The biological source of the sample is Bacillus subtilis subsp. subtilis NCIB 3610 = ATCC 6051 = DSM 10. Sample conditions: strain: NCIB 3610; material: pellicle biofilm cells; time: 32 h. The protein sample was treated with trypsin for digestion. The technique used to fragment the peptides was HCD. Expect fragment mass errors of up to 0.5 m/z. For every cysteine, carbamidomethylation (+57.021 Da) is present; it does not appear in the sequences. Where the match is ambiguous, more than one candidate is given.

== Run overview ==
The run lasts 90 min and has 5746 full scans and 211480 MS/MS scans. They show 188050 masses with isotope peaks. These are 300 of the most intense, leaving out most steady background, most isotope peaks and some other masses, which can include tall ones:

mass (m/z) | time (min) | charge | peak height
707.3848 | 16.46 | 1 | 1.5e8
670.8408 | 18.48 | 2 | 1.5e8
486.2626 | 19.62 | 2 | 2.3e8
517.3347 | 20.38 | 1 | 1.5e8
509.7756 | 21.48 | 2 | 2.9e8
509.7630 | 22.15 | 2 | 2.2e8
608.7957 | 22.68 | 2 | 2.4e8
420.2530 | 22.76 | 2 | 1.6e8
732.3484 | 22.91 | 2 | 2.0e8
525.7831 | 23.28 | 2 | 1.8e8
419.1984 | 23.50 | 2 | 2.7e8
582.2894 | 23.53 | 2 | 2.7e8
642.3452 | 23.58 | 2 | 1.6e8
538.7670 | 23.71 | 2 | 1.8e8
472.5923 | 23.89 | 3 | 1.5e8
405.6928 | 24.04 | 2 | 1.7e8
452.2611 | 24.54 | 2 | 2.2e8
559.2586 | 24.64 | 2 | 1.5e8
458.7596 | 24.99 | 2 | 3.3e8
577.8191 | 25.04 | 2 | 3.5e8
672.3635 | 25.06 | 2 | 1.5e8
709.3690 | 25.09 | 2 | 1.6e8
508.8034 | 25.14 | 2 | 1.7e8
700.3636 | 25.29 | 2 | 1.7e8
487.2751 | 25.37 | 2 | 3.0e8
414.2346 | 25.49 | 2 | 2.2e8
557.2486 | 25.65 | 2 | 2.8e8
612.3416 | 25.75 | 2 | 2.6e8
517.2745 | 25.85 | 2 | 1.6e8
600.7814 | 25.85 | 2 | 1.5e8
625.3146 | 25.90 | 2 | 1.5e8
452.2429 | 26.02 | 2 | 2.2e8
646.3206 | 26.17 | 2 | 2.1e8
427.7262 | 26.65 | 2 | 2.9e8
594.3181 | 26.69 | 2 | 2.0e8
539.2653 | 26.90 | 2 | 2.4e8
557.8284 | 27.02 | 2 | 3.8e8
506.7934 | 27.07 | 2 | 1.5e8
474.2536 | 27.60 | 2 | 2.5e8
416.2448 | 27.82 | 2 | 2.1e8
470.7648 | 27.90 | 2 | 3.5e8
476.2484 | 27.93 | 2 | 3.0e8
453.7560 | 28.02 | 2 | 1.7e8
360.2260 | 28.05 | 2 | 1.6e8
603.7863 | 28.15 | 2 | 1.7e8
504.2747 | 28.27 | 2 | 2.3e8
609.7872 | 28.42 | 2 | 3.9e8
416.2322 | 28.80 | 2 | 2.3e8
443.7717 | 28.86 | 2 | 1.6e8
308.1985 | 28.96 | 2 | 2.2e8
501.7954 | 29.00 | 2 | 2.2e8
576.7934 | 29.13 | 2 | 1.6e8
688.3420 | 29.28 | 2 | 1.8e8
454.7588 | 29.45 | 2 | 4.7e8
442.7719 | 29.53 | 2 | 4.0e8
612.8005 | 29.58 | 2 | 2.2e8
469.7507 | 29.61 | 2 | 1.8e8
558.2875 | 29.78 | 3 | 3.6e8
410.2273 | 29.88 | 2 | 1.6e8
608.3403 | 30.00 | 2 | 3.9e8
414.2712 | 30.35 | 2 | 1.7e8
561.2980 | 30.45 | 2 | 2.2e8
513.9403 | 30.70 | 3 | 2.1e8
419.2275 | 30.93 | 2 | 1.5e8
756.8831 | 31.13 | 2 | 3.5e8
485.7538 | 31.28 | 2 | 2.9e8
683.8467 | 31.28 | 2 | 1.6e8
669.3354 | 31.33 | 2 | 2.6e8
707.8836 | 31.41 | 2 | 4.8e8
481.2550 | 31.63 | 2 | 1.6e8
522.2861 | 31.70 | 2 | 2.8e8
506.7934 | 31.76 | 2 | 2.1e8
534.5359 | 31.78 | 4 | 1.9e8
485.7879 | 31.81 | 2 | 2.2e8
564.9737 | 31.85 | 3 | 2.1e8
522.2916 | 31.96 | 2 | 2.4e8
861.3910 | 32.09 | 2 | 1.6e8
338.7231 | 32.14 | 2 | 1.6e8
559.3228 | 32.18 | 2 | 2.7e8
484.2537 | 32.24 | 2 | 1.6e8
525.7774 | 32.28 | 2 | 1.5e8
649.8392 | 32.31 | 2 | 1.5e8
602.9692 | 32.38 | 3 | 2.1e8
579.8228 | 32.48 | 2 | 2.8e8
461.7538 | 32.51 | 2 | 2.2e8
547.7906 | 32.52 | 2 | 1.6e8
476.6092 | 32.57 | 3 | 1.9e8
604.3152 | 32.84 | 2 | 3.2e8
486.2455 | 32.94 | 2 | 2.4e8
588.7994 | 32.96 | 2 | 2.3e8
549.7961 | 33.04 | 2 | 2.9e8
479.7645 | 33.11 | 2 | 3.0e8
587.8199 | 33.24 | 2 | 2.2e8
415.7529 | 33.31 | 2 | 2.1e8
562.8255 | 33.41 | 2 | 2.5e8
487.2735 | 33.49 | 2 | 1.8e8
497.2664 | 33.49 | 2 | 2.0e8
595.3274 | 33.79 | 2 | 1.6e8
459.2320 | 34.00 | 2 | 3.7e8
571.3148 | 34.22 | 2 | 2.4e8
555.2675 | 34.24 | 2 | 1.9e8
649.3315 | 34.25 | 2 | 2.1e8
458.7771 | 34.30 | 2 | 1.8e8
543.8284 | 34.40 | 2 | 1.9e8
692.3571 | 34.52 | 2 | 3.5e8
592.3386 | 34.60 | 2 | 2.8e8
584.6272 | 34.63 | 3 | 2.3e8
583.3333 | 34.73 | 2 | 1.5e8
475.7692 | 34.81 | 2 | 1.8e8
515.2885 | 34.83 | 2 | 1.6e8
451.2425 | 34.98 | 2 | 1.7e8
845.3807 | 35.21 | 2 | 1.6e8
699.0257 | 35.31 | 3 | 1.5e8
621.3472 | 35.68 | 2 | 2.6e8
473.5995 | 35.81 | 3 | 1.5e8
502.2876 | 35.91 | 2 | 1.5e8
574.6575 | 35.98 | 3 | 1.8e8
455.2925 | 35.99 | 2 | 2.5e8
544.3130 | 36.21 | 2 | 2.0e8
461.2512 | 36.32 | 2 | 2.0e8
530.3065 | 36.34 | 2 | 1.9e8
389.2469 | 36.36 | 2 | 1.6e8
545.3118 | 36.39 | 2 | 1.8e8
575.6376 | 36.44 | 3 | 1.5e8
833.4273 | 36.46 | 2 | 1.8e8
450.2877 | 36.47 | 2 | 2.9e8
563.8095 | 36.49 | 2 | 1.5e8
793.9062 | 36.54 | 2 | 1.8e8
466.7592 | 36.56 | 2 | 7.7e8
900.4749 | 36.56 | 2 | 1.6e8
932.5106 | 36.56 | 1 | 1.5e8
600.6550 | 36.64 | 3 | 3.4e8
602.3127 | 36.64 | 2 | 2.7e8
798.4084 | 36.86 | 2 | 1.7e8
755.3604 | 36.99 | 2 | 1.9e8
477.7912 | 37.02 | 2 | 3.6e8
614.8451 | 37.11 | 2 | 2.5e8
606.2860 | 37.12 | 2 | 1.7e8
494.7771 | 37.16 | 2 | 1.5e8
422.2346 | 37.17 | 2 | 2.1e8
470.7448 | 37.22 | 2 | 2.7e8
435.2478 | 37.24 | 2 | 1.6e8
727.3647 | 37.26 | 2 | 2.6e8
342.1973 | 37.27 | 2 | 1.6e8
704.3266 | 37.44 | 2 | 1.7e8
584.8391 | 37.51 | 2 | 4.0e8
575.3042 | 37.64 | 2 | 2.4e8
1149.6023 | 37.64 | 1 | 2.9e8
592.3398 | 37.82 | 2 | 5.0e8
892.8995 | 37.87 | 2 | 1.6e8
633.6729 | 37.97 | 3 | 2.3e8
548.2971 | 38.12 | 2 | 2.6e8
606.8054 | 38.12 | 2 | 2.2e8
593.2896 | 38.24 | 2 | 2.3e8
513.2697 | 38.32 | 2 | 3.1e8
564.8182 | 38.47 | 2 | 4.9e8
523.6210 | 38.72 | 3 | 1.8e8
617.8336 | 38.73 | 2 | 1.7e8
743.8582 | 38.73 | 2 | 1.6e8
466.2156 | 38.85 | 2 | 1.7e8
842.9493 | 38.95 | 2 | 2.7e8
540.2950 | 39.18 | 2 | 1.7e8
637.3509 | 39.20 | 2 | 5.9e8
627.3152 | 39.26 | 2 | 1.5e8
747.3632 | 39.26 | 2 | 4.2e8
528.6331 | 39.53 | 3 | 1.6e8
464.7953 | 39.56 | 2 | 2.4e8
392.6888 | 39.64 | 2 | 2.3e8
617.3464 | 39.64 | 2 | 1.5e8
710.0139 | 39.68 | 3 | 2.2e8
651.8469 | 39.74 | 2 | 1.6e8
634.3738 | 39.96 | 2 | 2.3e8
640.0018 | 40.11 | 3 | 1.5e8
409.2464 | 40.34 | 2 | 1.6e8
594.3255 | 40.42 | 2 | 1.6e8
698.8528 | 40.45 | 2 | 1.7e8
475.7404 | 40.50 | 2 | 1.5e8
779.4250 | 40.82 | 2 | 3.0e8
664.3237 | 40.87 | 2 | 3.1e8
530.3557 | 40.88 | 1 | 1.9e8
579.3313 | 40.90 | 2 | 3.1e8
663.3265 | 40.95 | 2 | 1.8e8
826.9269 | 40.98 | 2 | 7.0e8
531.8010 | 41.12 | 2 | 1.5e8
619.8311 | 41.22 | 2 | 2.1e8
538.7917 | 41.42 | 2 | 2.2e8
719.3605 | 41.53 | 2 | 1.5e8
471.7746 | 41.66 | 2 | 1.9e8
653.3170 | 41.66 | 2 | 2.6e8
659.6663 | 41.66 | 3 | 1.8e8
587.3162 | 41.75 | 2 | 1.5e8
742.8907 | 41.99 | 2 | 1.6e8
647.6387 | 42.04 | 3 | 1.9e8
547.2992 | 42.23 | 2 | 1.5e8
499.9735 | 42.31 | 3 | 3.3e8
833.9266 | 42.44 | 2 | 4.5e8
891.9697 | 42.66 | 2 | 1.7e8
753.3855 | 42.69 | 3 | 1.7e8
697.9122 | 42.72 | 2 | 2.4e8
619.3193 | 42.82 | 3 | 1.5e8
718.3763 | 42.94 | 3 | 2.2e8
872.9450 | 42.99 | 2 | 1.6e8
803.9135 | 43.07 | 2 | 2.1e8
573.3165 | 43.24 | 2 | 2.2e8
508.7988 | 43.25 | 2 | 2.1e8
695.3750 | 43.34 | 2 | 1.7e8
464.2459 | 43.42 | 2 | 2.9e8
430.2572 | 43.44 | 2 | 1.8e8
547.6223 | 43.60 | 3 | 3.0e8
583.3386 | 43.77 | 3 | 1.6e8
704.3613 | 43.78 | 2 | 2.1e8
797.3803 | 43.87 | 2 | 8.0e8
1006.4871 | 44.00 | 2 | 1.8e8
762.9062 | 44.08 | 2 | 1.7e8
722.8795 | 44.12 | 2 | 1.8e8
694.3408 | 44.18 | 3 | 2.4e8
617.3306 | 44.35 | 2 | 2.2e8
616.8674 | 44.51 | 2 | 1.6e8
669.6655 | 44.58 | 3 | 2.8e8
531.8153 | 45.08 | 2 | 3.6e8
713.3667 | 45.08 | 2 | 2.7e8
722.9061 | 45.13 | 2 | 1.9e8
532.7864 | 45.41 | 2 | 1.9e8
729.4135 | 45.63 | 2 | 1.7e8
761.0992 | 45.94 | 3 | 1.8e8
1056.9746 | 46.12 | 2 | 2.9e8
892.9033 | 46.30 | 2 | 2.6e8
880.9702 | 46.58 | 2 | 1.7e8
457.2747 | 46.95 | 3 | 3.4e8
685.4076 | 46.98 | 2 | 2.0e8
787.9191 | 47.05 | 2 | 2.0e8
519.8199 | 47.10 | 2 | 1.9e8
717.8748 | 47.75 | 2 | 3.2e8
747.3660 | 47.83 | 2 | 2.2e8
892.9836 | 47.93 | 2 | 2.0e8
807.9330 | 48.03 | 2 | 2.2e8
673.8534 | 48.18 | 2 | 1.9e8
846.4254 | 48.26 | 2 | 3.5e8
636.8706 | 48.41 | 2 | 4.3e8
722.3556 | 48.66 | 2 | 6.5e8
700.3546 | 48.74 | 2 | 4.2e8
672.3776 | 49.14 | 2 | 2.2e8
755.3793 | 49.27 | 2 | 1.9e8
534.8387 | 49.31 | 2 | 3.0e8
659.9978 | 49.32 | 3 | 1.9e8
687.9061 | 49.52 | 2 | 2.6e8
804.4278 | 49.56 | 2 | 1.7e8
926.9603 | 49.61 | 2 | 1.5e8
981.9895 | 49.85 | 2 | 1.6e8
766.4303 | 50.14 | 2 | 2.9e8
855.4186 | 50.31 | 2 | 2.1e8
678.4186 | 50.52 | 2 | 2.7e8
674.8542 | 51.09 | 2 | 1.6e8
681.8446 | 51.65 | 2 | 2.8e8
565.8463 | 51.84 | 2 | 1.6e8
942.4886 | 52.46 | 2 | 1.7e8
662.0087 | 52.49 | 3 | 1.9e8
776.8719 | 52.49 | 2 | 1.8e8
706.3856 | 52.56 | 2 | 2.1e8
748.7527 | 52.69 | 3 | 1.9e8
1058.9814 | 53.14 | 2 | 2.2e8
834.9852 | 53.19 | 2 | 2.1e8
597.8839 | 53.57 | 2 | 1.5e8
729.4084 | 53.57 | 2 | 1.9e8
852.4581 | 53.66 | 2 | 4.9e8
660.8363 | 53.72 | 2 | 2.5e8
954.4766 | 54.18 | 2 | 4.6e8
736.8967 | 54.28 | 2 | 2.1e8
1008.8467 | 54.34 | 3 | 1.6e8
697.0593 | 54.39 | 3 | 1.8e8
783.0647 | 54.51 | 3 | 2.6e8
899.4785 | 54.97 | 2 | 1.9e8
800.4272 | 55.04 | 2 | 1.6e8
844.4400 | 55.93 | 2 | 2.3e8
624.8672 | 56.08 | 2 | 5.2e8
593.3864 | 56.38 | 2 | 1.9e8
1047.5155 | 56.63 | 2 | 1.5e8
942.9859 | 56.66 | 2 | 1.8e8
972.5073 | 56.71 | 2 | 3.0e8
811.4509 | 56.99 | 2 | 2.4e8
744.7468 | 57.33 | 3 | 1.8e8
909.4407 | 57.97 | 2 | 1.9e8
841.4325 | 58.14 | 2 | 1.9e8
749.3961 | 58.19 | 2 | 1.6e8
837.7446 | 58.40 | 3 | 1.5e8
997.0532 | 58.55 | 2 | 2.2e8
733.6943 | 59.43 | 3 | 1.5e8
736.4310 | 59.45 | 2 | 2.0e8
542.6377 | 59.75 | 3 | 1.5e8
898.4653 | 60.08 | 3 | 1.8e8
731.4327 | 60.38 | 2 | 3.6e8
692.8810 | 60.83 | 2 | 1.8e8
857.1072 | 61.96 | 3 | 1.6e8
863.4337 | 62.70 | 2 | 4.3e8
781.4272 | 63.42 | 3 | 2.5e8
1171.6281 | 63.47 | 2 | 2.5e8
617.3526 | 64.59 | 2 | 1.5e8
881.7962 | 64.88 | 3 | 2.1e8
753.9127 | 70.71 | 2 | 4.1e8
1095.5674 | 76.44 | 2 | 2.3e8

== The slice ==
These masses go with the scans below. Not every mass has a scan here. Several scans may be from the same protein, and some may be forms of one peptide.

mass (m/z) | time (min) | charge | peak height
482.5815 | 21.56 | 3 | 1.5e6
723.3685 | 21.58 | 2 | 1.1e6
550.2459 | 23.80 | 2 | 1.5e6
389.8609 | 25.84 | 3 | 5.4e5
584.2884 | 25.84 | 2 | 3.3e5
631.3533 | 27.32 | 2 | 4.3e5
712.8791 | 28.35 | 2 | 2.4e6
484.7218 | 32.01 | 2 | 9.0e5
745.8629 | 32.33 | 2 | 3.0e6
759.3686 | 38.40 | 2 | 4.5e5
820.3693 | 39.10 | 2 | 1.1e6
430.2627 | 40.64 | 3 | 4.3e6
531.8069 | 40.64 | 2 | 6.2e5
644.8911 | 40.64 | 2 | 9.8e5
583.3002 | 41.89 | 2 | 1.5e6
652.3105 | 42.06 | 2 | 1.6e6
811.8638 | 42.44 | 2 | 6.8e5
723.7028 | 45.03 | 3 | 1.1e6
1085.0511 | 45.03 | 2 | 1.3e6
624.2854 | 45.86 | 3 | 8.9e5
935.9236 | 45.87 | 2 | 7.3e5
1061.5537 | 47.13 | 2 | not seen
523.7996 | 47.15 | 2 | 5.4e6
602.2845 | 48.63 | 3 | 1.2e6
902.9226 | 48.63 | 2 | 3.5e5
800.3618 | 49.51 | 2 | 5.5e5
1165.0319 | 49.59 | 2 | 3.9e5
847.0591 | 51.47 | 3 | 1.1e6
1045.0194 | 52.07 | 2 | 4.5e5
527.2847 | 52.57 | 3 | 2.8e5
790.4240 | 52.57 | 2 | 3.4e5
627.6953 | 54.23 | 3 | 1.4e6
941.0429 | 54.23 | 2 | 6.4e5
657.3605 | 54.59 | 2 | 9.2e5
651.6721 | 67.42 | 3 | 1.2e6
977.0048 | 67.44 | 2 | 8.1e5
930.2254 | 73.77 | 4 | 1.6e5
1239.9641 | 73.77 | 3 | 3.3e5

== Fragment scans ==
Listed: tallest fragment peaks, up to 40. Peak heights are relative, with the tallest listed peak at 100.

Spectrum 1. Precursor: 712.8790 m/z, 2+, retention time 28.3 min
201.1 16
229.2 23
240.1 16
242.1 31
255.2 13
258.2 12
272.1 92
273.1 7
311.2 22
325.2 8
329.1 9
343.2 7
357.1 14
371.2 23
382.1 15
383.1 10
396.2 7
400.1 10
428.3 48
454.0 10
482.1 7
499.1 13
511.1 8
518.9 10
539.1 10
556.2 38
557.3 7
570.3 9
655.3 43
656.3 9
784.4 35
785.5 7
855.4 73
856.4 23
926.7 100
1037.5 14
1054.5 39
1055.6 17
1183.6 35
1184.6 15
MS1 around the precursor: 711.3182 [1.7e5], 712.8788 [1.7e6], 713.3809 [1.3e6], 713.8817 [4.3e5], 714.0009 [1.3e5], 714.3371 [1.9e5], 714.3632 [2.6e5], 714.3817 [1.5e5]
Putative peptide: AAVEQAAEVQGVPR
Confidence: high, 99%
Labelled peaks: b3 242.1, y2-NH3 255.2, y2 272.1, a4 343.2, b4 or y3 371.2, y4 or y8^2 428.3, b5-NH3 482.1, b5 499.1, y10-H2O^2 518.9, y5 556.2, y5 13C 557.3, b6 570.3, y6 655.3, y6 13C 656.3, y7 784.4, y7 13C 785.5, y8 855.4, y8 13C 856.4, y9 926.7, b11-NH3 or y10-NH3 1037.5, y10 1054.5, y10 13C 1055.6, y11 1183.6, y11 13C 1184.6

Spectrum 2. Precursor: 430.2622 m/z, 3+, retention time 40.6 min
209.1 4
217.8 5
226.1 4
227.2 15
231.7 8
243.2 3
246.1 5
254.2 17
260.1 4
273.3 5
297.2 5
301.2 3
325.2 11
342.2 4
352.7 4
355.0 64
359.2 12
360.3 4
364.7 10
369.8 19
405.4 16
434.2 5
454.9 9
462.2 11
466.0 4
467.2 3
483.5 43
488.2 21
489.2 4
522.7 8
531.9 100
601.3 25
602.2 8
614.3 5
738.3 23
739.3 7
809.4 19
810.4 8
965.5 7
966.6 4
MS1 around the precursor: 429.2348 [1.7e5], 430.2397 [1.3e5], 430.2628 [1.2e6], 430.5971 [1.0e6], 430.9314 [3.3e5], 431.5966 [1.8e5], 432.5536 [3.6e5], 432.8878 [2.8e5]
Putative peptide: ILPGVAHLELAR
Confidence: high, 99%
Labelled peaks: b2-H2O 209.1, b2 227.2, y2 246.1, y5^2 301.2, y3-NH3 342.2, y10^3 355.0, y3 359.2, y3 13C 360.3, y6^2 369.8, y7^2 405.4, y8^2 454.9, b5-H2O 462.2, y9^2 483.5, y4 488.2, y4 13C 489.2, y10^2 531.9, y5 601.3, y5 13C 602.2, y6 738.3, y6 13C 739.3, y7 809.4, y7 13C 810.4, y9 965.5, y9 13C 966.6

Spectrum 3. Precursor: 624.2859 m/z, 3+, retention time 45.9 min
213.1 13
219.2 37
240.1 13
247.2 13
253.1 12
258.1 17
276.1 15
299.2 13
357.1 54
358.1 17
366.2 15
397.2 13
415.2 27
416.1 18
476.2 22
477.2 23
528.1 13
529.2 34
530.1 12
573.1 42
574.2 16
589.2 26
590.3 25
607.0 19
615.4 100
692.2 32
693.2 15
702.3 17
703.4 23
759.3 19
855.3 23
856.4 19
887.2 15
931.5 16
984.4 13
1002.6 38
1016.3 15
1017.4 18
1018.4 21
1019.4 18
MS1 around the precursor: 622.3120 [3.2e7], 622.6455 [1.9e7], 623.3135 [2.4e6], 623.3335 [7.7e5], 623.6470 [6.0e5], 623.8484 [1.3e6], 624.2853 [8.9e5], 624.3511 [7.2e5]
Putative peptide: DRWDWQEYYGDPLK
Confidence: high, 99%
Labelled peaks: y3 357.1, y3 13C 358.1, y5 529.2, y5 13C 530.1, b4 573.1, b4 13C 574.2, y6 692.2, y6 13C 693.2, b5 759.3, y7 855.3, b6 887.2, y8 984.4, b7 1016.3

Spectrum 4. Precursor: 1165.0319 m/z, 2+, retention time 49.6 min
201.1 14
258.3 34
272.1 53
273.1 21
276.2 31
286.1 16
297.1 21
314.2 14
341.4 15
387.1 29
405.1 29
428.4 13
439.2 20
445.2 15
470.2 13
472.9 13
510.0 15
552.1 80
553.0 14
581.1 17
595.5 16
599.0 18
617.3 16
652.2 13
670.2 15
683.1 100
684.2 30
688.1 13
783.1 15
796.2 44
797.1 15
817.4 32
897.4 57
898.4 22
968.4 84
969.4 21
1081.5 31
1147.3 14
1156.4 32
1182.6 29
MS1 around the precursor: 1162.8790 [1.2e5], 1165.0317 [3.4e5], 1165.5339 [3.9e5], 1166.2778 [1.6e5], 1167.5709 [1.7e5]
Putative peptide: AAEGGSGSAESDQTLATLMFEEK
Confidence: high, 99%
Labelled peaks: b3 272.1, y2 276.2, y3-H2O 387.1, y3 405.1, a6 445.2, b6 472.9, y4 552.1, y4 13C 553.0, b8-H2O 599.0, b8 617.3, b9-H2O 670.2, y5 683.1, y5 13C 684.2, b9 688.1, y6 796.2, y6 13C 797.1, b10 817.4, y7 897.4, y7 13C 898.4, y8 968.4, y8 13C 969.4, y9 1081.5, b13 1147.3, prec-H2O^2 1156.4, y10 1182.6

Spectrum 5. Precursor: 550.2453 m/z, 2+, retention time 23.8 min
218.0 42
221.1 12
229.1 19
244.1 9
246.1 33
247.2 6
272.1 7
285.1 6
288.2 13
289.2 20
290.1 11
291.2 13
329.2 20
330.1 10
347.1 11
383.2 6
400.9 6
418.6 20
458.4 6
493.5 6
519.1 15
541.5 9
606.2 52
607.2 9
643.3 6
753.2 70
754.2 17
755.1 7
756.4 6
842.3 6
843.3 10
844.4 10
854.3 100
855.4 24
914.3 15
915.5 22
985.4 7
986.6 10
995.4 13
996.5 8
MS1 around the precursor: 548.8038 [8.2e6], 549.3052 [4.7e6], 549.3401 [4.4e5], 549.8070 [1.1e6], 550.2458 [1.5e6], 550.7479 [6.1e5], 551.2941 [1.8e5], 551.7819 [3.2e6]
Putative peptide: NMTFSTENR
Confidence: high, 99%
Labelled peaks: a2 218.0, b2-NH3 229.1, b2 246.1, y2-NH3 272.1, y2 289.2, b3-H2O 329.2, b3 347.1, y8^2 493.5, y4 519.1, prec-H2O^2 541.5, y5 606.2, y5 13C 607.2, y6 753.2, y6 13C 754.2, y7 854.3, y7 13C 855.4, y8 985.4

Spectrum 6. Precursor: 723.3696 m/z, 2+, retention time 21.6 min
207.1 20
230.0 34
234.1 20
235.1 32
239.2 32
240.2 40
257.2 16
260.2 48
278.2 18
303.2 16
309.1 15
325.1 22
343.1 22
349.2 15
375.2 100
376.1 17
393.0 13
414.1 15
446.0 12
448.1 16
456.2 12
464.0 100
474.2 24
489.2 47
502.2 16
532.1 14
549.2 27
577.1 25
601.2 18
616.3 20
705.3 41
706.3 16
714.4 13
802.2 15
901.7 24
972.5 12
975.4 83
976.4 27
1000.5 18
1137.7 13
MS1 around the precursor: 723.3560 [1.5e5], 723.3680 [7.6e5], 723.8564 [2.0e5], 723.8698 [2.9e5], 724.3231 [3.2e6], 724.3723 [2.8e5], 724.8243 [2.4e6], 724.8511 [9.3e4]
Putative peptide: LTQKPSSDDVPMK
Confidence: high, 99%
Labelled peaks: y2-H2O 260.2, y2 278.2, b3-H2O 325.1, b3 343.1, y3 375.2, y3 13C 376.1, y4-H2O 456.2, y4 474.2, y11^2 616.3, b9 972.5, y9 975.4, y9 13C 976.4

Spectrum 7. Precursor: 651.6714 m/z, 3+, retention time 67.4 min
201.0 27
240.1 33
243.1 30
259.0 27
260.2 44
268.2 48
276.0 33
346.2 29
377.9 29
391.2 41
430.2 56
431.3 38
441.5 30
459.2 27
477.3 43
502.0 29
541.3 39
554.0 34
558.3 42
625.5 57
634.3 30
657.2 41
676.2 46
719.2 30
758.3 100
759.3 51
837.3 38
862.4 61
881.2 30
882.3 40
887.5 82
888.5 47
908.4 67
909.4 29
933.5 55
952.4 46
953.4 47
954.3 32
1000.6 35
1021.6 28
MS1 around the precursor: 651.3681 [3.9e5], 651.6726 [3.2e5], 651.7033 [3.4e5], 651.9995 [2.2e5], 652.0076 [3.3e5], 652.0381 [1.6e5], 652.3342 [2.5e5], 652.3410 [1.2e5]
Putative peptide: FQDYAEQALETVQGLLK
Confidence: high, 99%
Labelled peaks: b2-NH3 259.0, y2 260.2, b2 276.0, b6^2 377.9, b3 391.2, y4 430.2, b8^2 477.3, b4 554.0, y5 558.3, y6 657.2, y7 758.3, y7 13C 759.3, b7 882.3, y8 887.5, y8 13C 888.5, b8 953.4, b8 13C 954.3, y9 1000.6

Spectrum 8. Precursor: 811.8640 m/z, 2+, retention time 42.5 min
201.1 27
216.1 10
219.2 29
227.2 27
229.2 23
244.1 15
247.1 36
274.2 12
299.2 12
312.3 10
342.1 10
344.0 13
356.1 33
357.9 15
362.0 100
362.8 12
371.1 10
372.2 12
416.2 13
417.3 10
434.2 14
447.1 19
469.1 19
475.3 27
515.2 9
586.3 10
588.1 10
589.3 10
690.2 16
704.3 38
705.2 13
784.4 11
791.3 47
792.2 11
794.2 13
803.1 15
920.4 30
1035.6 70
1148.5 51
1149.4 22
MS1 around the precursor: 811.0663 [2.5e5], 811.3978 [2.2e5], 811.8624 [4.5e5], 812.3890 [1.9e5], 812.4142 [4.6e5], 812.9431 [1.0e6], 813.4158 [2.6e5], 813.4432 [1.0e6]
Putative peptide: DMDILDESGNVCVR
Confidence: high, 99%
Labelled peaks: a2 219.2, b2 247.1, y2 274.2, b3-H2O 344.0, b3 362.0, b3 13C 362.8, y3-H2O 416.2, y3 434.2, a4 447.1, b4 475.3, y4-H2O 515.2, b5 588.1, y6 704.3, y6 13C 705.2, y7 791.3, y7 13C 792.2, prec-H2O^2 803.1, y8 920.4, y9 1035.6, y10 1148.5, y10 13C 1149.4

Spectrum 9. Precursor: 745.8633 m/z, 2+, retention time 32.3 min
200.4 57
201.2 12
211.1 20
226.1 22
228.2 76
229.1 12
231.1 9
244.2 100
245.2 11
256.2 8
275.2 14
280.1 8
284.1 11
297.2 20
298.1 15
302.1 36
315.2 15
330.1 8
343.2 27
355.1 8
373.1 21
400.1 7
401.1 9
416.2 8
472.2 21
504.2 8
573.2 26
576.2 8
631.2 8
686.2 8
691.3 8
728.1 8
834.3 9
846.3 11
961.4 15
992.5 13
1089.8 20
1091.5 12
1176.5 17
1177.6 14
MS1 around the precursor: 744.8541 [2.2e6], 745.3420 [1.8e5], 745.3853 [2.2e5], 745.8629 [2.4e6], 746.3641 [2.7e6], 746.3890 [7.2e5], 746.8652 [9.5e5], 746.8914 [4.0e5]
Putative peptide: NLSSGADCITEVPK
Confidence: high, 99%
Labelled peaks: b2-NH3 211.1, y2-H2O 226.1, b2 228.2, y2 244.2, b3-H2O 297.2, b3 315.2, y3 343.2, y4 472.2, y5 573.2, y7 846.3, y8 961.4, y11 1176.5, y11 13C 1177.6

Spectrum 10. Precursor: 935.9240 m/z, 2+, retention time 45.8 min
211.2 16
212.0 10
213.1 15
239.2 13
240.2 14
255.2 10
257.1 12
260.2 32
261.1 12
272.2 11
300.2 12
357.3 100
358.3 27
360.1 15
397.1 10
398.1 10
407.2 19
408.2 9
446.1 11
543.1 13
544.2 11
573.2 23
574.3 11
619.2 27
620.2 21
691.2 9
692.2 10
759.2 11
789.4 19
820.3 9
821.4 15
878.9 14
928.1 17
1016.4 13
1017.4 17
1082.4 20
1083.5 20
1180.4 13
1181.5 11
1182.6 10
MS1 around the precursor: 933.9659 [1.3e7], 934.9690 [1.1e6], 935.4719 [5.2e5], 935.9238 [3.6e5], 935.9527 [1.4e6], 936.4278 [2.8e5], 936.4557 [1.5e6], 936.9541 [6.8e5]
The same neutral mass as scan 3, in a different charge state and at about the same time. Shared peaks include that scan's b4, b5, b7, y3 and y6.
Putative peptide: DRWDWQEYYGDPLK
Confidence: high, 99%
Labelled peaks: b2-NH3 255.2, y2 260.2, b2 272.2, y3 357.3, y3 13C 358.3, b4 573.2, b4 13C 574.3, y6 692.2, b5 759.2, b7 1016.4

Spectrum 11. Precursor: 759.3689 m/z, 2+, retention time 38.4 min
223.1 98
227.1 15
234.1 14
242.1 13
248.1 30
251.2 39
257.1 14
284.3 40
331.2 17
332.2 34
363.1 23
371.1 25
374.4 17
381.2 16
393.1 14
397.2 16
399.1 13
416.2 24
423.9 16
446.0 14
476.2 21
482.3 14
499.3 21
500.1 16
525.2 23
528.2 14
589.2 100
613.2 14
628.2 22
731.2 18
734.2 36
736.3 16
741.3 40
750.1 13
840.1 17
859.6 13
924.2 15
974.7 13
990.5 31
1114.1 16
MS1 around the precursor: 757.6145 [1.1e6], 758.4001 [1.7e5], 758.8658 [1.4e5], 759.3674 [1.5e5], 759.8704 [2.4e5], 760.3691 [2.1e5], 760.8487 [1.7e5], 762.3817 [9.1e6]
Putative peptide: HIVMLCDMNGLSK
Confidence: fairly high, 90%
Labelled peaks: a2 223.1, y2 234.1, b2 251.2, b3-H2O 332.2, b6-H2O 736.3, y8 924.2

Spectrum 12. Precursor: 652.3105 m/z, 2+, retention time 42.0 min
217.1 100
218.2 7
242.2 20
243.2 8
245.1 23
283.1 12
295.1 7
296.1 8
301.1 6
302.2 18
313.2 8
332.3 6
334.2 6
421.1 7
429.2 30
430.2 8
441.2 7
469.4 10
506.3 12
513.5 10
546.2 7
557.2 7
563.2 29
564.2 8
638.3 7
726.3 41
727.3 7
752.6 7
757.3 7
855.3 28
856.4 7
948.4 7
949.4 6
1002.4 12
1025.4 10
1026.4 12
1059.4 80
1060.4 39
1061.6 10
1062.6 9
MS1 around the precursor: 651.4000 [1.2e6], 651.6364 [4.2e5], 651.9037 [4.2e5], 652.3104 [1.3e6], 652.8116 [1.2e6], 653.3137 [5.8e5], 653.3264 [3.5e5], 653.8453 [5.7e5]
Putative peptide: MIGFEYGPAYR
Confidence: high, 99%
Labelled peaks: a2 217.1, b2 245.1, b3 302.2, a4 421.1, y4 506.3, y5-NH3 546.2, y5 563.2, y5 13C 564.2, y6 726.3, y6 13C 727.3, y7 855.3, y7 13C 856.4, b9-H2O 948.4, y8 1002.4, y9 1059.4, y9 13C 1060.4

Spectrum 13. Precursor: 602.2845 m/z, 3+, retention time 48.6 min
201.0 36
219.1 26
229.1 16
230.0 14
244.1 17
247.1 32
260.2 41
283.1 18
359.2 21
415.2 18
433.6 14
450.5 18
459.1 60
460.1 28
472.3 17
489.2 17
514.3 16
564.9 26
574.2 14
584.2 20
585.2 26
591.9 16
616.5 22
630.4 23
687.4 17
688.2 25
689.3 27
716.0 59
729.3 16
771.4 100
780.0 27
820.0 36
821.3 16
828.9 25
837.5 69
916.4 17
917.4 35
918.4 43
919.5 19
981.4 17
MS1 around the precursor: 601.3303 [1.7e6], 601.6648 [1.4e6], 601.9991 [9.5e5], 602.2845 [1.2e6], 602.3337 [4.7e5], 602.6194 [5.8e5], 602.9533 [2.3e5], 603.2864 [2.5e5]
Putative peptide: MDQGNMFDHIQEVLK
Confidence: high, 99%
Labelled peaks: a2 219.1, b2-H2O 229.1, b2 247.1, y2 260.2, y3 359.2, y7^2 433.6, y9^2 564.9, y5 616.5, y10^2 630.4, y11^2 687.4, y12^2 716.0, y6 729.3, y13^2 780.0, y14^2 837.5, y8 981.4

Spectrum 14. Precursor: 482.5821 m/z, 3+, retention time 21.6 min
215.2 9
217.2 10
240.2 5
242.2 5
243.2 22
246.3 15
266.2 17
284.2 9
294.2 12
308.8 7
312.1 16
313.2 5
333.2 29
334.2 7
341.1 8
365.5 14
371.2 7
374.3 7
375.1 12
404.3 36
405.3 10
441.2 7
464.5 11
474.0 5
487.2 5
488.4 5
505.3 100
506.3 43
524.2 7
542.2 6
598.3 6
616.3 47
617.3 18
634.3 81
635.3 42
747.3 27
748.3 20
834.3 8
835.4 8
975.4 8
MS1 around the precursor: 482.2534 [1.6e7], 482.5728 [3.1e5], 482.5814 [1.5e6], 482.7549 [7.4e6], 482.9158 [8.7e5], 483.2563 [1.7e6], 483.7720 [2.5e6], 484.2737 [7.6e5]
The same neutral mass as scan 6, at another charge and at about the same time. Recurring here: scan 6's y3, y4, y9 and y11^2.
Putative peptide: LTQKPSSDDVPMK
Confidence: fairly high, 90%
Labelled peaks: b2 215.2, y3 375.1, y4 474.0, y9^2 488.4, y11^2 616.3, y9 975.4

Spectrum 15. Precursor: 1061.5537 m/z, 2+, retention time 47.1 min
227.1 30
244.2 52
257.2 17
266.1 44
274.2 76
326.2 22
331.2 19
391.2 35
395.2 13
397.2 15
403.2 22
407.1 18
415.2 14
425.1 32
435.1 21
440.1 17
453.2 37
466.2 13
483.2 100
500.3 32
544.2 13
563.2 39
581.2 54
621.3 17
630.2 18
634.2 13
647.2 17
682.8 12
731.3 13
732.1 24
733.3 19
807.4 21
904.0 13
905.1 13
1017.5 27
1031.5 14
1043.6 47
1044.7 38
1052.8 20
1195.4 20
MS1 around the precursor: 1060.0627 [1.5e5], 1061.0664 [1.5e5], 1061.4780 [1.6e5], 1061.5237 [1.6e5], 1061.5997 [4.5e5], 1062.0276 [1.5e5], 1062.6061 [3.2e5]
Putative peptide: EADHKPEPIAIVGMSGVFPK
Confidence: fairly high, 90%
Labelled peaks: y2 244.2, y3 391.2, a4 425.1, b4-H2O 435.1, b4 453.2, b5-H2O 563.2, b5 581.2, b7 807.4, y17^2 904.0, b9 1017.5, prec-H2O^2 1052.8

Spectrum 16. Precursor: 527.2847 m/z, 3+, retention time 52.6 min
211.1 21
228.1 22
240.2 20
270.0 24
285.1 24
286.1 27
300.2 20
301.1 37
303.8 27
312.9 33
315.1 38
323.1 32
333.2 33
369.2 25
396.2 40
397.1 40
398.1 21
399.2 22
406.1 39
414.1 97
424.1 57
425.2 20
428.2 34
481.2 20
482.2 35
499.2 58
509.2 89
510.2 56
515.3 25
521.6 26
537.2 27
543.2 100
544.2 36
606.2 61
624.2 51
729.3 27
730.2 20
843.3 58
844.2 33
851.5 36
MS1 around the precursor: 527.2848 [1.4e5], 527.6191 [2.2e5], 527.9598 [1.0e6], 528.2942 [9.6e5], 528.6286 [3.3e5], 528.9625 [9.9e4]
Putative peptide: HGQTLSINWPLWK
Confidence: high, 99%
Labelled peaks: b6-H2O^2 303.8, b6^2 312.9, y2-H2O 315.1, b3 323.1, y2 333.2, b7^2 369.2, b4-H2O 406.1, b4 424.1, b4 13C 425.2, y3-H2O 428.2, prec-H2O^3 521.6, b5 537.2, y4 543.2, y4 13C 544.2, b6 or b11^2 624.2, y5 729.3, y6 843.3, y6 13C 844.2, b8 851.5

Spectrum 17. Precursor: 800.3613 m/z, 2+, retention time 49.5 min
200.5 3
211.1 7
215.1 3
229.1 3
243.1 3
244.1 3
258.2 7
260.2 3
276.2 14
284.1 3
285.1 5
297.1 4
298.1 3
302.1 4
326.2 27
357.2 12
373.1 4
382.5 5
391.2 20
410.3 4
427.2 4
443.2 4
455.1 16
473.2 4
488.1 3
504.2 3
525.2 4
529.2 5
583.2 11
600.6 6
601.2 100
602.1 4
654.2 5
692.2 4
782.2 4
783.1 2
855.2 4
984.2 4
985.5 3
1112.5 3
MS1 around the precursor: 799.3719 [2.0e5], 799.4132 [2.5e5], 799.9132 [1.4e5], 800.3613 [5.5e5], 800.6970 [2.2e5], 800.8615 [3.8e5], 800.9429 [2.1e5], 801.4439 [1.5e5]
Against scan 10, this peptide measures about 271.13 Da lighter. The peaks in common include scan 10's y2, y3 and y6. Moved by the same mass: scan 10's b4 to 302.1 (b2 here), b5 to 488.1 (b3 here).
Putative peptide: WDWQEYYGDPLK
Confidence: fairly high, 90%
Labelled peaks: y2-NH3 243.1, y2 260.2, b2-H2O 284.1, b2 302.1, y3 357.2, y4-NH3 455.1, b3 488.1, y5 529.2, y6 692.2, y7 855.2, y9 1112.5

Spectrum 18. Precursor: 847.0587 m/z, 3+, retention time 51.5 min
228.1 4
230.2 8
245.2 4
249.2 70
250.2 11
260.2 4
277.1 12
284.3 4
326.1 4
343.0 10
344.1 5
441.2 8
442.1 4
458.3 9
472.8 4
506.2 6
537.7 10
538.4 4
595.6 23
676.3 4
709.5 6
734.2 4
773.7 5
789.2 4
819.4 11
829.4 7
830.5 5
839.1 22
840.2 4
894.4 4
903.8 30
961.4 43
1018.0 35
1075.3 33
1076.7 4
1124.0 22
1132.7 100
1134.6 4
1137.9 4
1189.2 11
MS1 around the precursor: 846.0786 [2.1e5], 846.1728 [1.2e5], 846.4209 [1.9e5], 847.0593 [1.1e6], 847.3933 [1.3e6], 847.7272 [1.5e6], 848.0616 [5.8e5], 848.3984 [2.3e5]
Putative peptide: YINDLDEMQIDDREISMPWR
Confidence: high, 99%
Labelled peaks: a2 249.2, b2 277.1, y2-H2O 343.0, y3-NH3 441.2, y3 458.3, b4 506.2, y8^2 537.7, y9^2 595.6, y5 676.3, y11^2 709.5, b6 734.2, y12^2 773.7, y6 789.2, y13^2 839.1, y14-H2O^2 894.4, y14^2 903.8, y15^2 961.4, y16^2 1018.0, y17^2 1075.3

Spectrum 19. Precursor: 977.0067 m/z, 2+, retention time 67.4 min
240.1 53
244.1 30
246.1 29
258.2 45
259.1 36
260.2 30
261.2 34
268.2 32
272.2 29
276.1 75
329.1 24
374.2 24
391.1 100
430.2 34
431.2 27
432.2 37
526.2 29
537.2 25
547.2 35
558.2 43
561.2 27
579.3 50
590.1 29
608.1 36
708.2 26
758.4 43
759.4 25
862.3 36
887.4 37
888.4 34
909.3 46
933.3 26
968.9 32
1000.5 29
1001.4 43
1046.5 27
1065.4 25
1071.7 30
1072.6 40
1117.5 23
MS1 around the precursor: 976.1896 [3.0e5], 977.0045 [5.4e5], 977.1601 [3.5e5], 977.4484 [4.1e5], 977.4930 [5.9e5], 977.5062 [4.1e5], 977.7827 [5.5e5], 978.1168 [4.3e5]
The same neutral mass as scan 7, at another charge and at about the same time. Shared peaks include that scan's b2, b3, y2, y4, y5, y7, y8 and y9.
Putative peptide: FQDYAEQALETVQGLLK
Confidence: high, 99%
Labelled peaks: b2-H2O 258.2, y2 260.2, b2 276.1, b3-NH3 374.2, b3 391.1, y4 430.2, a4 526.2, b4-NH3 537.2, y5 558.2, b5-NH3 608.1, y7 758.4, y7 13C 759.4, y8 887.4, prec-NH3^2 968.9, y9 1000.5, y10 1071.7

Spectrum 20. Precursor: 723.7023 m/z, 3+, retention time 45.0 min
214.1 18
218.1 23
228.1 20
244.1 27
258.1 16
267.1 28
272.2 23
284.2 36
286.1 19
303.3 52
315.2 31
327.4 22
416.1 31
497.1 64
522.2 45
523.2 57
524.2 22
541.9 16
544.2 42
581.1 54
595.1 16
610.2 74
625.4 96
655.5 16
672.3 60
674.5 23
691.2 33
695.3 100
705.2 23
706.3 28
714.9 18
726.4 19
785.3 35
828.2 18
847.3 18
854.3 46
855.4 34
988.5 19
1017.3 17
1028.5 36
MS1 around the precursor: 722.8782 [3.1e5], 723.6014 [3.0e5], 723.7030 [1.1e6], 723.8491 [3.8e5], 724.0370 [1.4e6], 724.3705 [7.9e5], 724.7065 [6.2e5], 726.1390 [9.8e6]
Putative peptide: SALNADQQAELNELQQLGAR
Confidence: fairly high, 90%
Labelled peaks: y2-H2O 228.1, a3 244.1, b3 272.2, y3-NH3 286.1, y3 303.3, y4 416.1, y5 544.2, y6 672.3, y13-H2O^2 726.4, y7 785.3, b8 828.2, y9 1028.5

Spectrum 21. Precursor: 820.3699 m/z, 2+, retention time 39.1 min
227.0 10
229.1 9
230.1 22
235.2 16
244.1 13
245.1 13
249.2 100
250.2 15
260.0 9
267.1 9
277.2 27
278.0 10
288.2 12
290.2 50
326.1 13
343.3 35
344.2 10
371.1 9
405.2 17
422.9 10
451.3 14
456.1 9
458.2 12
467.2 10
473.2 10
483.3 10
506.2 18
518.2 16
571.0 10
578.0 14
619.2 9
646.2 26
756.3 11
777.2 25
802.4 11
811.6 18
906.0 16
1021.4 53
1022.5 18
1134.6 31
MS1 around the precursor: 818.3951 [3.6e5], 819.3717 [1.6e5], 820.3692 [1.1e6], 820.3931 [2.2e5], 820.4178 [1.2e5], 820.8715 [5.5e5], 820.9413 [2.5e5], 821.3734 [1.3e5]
Putative peptide: YINDLDEMQIDDR
Confidence: high, 99%
Labelled peaks: a2 249.2, b2 277.2, y2 290.2, y3 405.2, b4 506.2, y4 518.2, b5 619.2, y5 646.2, y6 777.2, prec-H2O^2 811.6, y8 1021.4, y8 13C 1022.5, y9 1134.6

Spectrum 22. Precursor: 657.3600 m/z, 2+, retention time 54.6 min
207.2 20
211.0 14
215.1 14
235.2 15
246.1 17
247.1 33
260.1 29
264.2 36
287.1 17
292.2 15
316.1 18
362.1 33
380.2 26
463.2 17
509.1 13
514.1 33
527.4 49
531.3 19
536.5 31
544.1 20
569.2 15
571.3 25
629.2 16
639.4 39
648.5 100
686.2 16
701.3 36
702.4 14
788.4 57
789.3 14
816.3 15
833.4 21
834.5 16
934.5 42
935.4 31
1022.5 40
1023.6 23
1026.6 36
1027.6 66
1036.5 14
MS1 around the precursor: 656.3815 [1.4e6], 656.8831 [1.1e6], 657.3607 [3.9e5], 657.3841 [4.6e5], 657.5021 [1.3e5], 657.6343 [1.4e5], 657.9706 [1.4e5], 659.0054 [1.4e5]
Putative peptide: QYSFSGLSALLK
Confidence: high, 99%
Labelled peaks: y2 260.1, a2 264.2, b2 292.2, b3-NH3 362.1, b4-NH3 509.1, y5 531.3, prec-H2O^2 648.5, y7 701.3, y7 13C 702.4, y8 788.4, y8 13C 789.3, y9 935.4, y10 1022.5, y10 13C 1023.6, b10-H2O 1036.5

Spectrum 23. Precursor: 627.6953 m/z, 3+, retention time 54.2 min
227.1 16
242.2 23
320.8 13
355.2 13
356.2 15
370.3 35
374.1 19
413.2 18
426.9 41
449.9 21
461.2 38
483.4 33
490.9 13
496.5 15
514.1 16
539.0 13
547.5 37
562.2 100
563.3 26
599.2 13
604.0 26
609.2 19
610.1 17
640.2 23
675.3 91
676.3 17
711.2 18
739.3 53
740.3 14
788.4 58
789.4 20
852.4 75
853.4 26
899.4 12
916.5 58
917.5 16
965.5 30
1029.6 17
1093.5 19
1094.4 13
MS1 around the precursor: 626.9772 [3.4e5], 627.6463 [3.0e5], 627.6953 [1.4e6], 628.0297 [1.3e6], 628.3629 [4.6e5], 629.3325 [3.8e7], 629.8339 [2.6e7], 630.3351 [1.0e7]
Putative peptide: SRPQGNVLIQLLTSAQR
Confidence: high, 99%
Labelled peaks: b2-NH3 227.1, b6^2 320.8, b7^2 370.3, y3 374.1, b8^2 426.9, y8-H2O^2 449.9, y4 461.2, b9^2 483.4, b10^2 547.5, y5 562.2, y5 13C 563.3, b11^2 604.0, b6 640.2, y6 675.3, y6 13C 676.3, b13^2 or a7 711.2, b7 739.3, b7 13C 740.3, y7 788.4, y7 13C 789.4, b8 852.4, b8 13C 853.4, y8-NH3 899.4, y8 916.5, y8 13C 917.5, b9 965.5, y9 1029.6, b10 1093.5, b10 13C 1094.4

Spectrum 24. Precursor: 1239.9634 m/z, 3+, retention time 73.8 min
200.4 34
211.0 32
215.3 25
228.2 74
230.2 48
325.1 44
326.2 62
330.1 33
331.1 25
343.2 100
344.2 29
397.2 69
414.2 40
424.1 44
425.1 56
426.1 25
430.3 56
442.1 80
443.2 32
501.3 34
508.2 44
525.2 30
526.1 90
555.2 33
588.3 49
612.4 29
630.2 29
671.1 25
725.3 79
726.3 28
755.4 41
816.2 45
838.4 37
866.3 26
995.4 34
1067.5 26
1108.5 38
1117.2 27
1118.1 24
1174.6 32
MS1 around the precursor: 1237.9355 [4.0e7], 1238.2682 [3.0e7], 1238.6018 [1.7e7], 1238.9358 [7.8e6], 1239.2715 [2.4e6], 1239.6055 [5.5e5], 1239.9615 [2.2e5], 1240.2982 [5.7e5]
Putative peptide: QVDVTQTEAASELITSITSDYEDLNGVIHSAGLIK
Confidence: fairly high, 90%
Labelled peaks: b2-NH3 211.0, b2 228.2, b3-H2O 325.1, b4-H2O 424.1, b4-NH3 425.1, y4 430.3, b4 442.1, b4 13C 443.2, y5 501.3, b5-H2O 525.2, b5-NH3 526.1, y6 588.3, b12^2 630.2, b6 671.1, y7 725.3, y7 13C 726.3, y8 838.4, y11 1108.5, y21^2 1117.2

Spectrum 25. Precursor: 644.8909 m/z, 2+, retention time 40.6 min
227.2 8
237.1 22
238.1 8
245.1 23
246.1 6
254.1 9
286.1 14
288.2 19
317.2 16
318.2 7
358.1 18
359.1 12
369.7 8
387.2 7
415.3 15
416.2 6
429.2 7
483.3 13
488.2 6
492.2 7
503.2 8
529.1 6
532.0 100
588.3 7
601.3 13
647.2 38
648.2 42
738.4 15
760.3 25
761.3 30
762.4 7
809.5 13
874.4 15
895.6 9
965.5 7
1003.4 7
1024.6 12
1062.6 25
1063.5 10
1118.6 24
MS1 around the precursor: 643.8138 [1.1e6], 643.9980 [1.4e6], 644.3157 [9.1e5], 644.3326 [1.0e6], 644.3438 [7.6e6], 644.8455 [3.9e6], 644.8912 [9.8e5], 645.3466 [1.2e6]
Same neutral mass as scan 2, in a different charge state and at about the same time. The peaks in common include scan 2's y4, y5, y6, y6^2, y7, y9, y9^2 and y10^2.
Putative peptide: ILPGVAHLELAR
Confidence: high, 99%
Labelled peaks: b2 227.2, y2 246.1, y6^2 369.7, y9^2 483.3, y4 488.2, y10^2 532.0, y11^2 588.3, y5 601.3, y6 738.4, y7 809.5, y9 965.5, y10 1062.6, y10 13C 1063.5

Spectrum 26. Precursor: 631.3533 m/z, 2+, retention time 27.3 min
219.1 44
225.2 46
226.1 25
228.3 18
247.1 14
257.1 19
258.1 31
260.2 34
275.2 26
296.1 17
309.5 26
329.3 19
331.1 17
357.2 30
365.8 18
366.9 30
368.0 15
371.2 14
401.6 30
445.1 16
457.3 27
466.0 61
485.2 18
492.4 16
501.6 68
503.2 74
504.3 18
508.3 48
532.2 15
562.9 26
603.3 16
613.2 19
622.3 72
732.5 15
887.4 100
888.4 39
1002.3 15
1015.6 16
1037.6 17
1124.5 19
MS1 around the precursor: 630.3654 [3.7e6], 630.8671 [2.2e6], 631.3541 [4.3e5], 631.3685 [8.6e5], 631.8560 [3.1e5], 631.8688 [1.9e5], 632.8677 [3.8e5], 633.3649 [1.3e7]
Putative peptide: FVKPSVTPMQK
Confidence: high, 99%
Labelled peaks: a2 219.1, b2 247.1, y2-H2O 257.1, y2 275.2, b3-H2O 357.2, y4-H2O 485.2, y4 503.2, y4 13C 504.3, y9^2 508.3, prec-H2O^2 622.3, y8 887.4, y8 13C 888.4, y9 1015.6

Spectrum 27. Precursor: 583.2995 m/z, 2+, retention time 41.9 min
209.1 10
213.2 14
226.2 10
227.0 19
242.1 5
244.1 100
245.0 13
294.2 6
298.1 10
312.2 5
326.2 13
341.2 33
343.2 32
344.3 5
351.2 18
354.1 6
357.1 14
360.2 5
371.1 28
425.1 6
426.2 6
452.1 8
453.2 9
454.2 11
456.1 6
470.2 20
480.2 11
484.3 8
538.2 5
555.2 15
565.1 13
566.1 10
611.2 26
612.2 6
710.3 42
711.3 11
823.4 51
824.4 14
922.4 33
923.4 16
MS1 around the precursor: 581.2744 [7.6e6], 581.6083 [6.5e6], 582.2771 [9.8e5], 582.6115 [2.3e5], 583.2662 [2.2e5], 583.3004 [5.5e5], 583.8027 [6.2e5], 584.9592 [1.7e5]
Putative peptide: DQVIVMEGFK
Confidence: high, 99%
Labelled peaks: b2-H2O 226.2, b2-NH3 227.0, b2 244.1, y2 294.2, b3-NH3 326.2, b3 343.2, y3 351.2, b4 456.1, y4 480.2, b5-NH3 538.2, b5 555.2, y5 611.2, y5 13C 612.2, y6 710.3, y6 13C 711.3, y7 823.4, y7 13C 824.4, y8 922.4, y8 13C 923.4

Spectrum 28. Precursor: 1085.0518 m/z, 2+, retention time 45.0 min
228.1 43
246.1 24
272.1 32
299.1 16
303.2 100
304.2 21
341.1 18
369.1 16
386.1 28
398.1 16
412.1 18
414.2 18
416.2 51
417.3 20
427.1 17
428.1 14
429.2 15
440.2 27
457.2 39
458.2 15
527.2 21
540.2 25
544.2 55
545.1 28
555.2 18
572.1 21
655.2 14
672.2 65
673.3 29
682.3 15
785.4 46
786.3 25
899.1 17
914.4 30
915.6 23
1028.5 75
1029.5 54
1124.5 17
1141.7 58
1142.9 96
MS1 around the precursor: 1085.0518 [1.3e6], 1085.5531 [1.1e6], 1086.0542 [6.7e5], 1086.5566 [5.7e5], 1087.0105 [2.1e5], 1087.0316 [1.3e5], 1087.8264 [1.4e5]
Same neutral mass as scan 20, in a different charge state and at about the same time. Recurring here: scan 20's b3, y3, y4, y5, y6 and y7.
Putative peptide: SALNADQQAELNELQQLGAR
Confidence: high, 99%
Labelled peaks: y2-H2O 228.1, y2 246.1, b3 272.1, y3 303.2, b4-NH3 369.1, b4 386.1, y4-H2O 398.1, y4 416.2, a5 429.2, b5-NH3 440.2, b5 457.2, b5 13C 458.2, y5-NH3 527.2, y5 544.2, b6-NH3 555.2, b6 572.1, y6 672.2, y6 13C 673.3, b7-H2O 682.3, y7 785.4, y7 13C 786.3, b9 899.1, y8 914.4, y9 or b10 1028.5, b11-NH3 or y10-NH3 1124.5, y10 1141.7

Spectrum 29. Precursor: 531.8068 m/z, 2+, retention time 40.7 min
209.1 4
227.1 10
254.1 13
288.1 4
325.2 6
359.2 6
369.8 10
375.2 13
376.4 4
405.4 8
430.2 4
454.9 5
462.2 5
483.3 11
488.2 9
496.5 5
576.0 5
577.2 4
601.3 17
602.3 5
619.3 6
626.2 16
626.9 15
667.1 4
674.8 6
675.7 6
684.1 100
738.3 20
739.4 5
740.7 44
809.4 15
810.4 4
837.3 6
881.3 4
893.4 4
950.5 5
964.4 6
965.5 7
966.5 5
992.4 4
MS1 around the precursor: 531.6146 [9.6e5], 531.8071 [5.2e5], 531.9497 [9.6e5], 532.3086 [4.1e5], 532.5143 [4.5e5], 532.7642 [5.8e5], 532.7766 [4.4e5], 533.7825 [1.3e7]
Against scan 2, the neutral mass is about 226.17 Da lighter. The two peak together, so the shorter may have broken off the longer in the ion source. Shared peaks include that scan's y5, y6, y6^2, y7, y7^2, y8^2, y9 and y9^2.
Putative peptide: PGVAHLELAR
Confidence: high, 99%
Labelled peaks: b3 254.1, b4 325.2, y3 359.2, y6^2 369.8, y7^2 405.4, y8^2 454.9, b5 462.2, y9^2 483.3, y4 488.2, y5 601.3, y5 13C 602.3, y6 738.3, y6 13C 739.4, y7 809.4, y7 13C 810.4, y9 965.5

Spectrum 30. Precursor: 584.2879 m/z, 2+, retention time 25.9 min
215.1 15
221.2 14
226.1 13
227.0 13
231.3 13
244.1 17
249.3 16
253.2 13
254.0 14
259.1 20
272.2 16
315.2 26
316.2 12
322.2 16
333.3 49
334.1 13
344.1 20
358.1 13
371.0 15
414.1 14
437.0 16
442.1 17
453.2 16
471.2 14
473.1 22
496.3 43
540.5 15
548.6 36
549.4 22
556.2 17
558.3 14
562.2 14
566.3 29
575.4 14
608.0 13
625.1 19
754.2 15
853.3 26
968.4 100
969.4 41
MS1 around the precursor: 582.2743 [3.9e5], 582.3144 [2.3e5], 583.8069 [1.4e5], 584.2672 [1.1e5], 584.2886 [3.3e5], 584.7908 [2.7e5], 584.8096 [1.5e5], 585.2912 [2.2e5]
Putative peptide: AKDVEEYWK
Confidence: high, 99%
Labelled peaks: b3 or y2-H2O 315.2, y2 333.3, b4 414.1, y3 496.3, y8^2 548.6, prec-H2O^2 575.4, y4 625.1, y5 754.2, y6 853.3, y7 968.4, y7 13C 969.4

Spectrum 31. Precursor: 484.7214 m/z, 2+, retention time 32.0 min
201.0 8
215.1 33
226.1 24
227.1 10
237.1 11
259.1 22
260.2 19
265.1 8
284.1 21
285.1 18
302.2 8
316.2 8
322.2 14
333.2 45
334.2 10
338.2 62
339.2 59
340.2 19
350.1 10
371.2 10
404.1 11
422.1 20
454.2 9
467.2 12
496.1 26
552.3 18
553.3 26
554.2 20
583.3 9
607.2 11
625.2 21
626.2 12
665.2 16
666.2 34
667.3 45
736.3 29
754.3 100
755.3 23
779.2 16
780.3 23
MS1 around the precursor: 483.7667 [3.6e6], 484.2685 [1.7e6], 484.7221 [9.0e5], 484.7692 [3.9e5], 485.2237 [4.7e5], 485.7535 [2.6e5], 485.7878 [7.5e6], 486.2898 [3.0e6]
Relative to scan 30, the neutral mass is about 199.13 Da lighter. Shared peaks include that scan's y2, y3, y4 and y5. Shifted by that mass: that scan's b4 to 215.1 (b2 here).
Putative peptide: DVEEYWK
Confidence: fairly high, 85%
Labelled peaks: b2 215.1, a3 or y2-NH3 316.2, y2 333.2, y3 496.1, y4-H2O 607.2, y4 625.2, y5-H2O 736.3, y5 754.3, y5 13C 755.3

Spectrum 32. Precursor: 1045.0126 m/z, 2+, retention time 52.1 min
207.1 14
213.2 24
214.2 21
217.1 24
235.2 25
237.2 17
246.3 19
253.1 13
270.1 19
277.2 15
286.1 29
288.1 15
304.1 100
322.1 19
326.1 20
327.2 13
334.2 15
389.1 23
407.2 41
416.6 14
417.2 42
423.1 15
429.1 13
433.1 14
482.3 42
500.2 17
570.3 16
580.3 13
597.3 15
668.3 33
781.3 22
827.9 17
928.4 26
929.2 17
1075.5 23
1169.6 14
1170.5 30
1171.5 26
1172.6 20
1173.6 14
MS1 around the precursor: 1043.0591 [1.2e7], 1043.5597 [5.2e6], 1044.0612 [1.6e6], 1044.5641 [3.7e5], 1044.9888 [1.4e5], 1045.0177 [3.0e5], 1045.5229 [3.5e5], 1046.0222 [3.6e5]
Putative peptide: FSSIYTGEEFFLADHVVK
Confidence: fairly high, 90%
Labelled peaks: a2 207.1, b2-H2O 217.1, b2 235.2, y2 246.3, b3-H2O 304.1, b3 322.1, a4 407.2, b4-H2O 417.2, y4 482.3, a5 570.3, b5-H2O or y5-NH3 580.3, y5 597.3, y6 668.3, y7 781.3, y14^2 827.9, y8 928.4, y8 13C 929.2, y9 1075.5

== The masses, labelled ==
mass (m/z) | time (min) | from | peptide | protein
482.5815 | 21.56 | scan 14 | LTQKPSSDDVPMK | pksN
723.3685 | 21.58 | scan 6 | LTQKPSSDDVPMK | pksN
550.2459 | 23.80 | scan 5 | NMTFSTENR | pksN
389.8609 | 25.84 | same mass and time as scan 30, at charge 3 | AKDVEEYWK | pksN
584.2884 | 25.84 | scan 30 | AKDVEEYWK | pksN
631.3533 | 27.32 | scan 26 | FVKPSVTPMQK | pksN
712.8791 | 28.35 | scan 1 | AAVEQAAEVQGVPR | pksN
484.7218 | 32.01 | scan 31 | DVEEYWK | pksN
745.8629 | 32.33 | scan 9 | NLSSGADCITEVPK | pksN
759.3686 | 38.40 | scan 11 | HIVMLCDMNGLSK | pksN
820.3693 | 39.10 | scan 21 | YINDLDEMQIDDR | pksN
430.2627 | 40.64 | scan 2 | ILPGVAHLELAR | pksN
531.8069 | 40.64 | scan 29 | PGVAHLELAR | pksN
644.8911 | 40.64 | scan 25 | ILPGVAHLELAR | pksN
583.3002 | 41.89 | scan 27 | DQVIVMEGFK | pksN
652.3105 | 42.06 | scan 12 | MIGFEYGPAYR | pksN
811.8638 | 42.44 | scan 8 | DMDILDESGNVCVR | pksN
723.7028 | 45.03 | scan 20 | SALNADQQAELNELQQLGAR | pksN
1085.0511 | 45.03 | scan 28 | SALNADQQAELNELQQLGAR | pksN
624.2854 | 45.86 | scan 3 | DRWDWQEYYGDPLK | pksN
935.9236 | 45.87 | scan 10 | DRWDWQEYYGDPLK | pksN
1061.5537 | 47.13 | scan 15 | EADHKPEPIAIVGMSGVFPK | pksN
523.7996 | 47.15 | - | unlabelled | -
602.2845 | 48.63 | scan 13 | MDQGNMFDHIQEVLK | pksN
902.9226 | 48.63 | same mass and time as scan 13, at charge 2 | MDQGNMFDHIQEVLK | pksN
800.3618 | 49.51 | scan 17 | WDWQEYYGDPLK | pksN
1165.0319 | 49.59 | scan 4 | AAEGGSGSAESDQTLATLMFEEK | pksN
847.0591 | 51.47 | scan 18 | YINDLDEMQIDDREISMPWR | pksN
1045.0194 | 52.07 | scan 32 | FSSIYTGEEFFLADHVVK | pksN
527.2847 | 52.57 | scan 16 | HGQTLSINWPLWK | pksN
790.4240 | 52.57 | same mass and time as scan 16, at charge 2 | HGQTLSINWPLWK | pksN
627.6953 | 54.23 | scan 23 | SRPQGNVLIQLLTSAQR | pksN
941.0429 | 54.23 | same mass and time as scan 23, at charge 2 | SRPQGNVLIQLLTSAQR | pksN
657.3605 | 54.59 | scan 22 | QYSFSGLSALLK | pksN
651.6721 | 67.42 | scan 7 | FQDYAEQALETVQGLLK | pksN
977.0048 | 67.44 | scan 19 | FQDYAEQALETVQGLLK | pksN
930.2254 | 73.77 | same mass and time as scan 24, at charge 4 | QVDVTQTEAASELITSITSDYEDLNGVIHSAGLIK | pksN
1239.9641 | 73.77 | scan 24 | QVDVTQTEAASELITSITSDYEDLNGVIHSAGLIK | pksN

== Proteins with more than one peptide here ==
- Scans 1, 2, 3, 4, 5, 6, 7, 8, 9, 10, 11, 12, 13, 14, 15, 16, 17, 18, 19, 20, 21, 22, 23, 24, 25, 26, 27, 28, 29, 30, 31 and 32: 27 peptides of Polyketide synthase PksN (pksN, O31782). These scans cover residues 3222-3239, 3243-3268, 3361-3371, 3464-3477, 3485-3507, 3525-3537, 3563-3596, 3598-3609, 3658-3677, 3714-3733, 3738-3772, 3852-3864, 3905-3914, 3921-3933, 3945-3959 and 4051-4127 of its 5488 residues.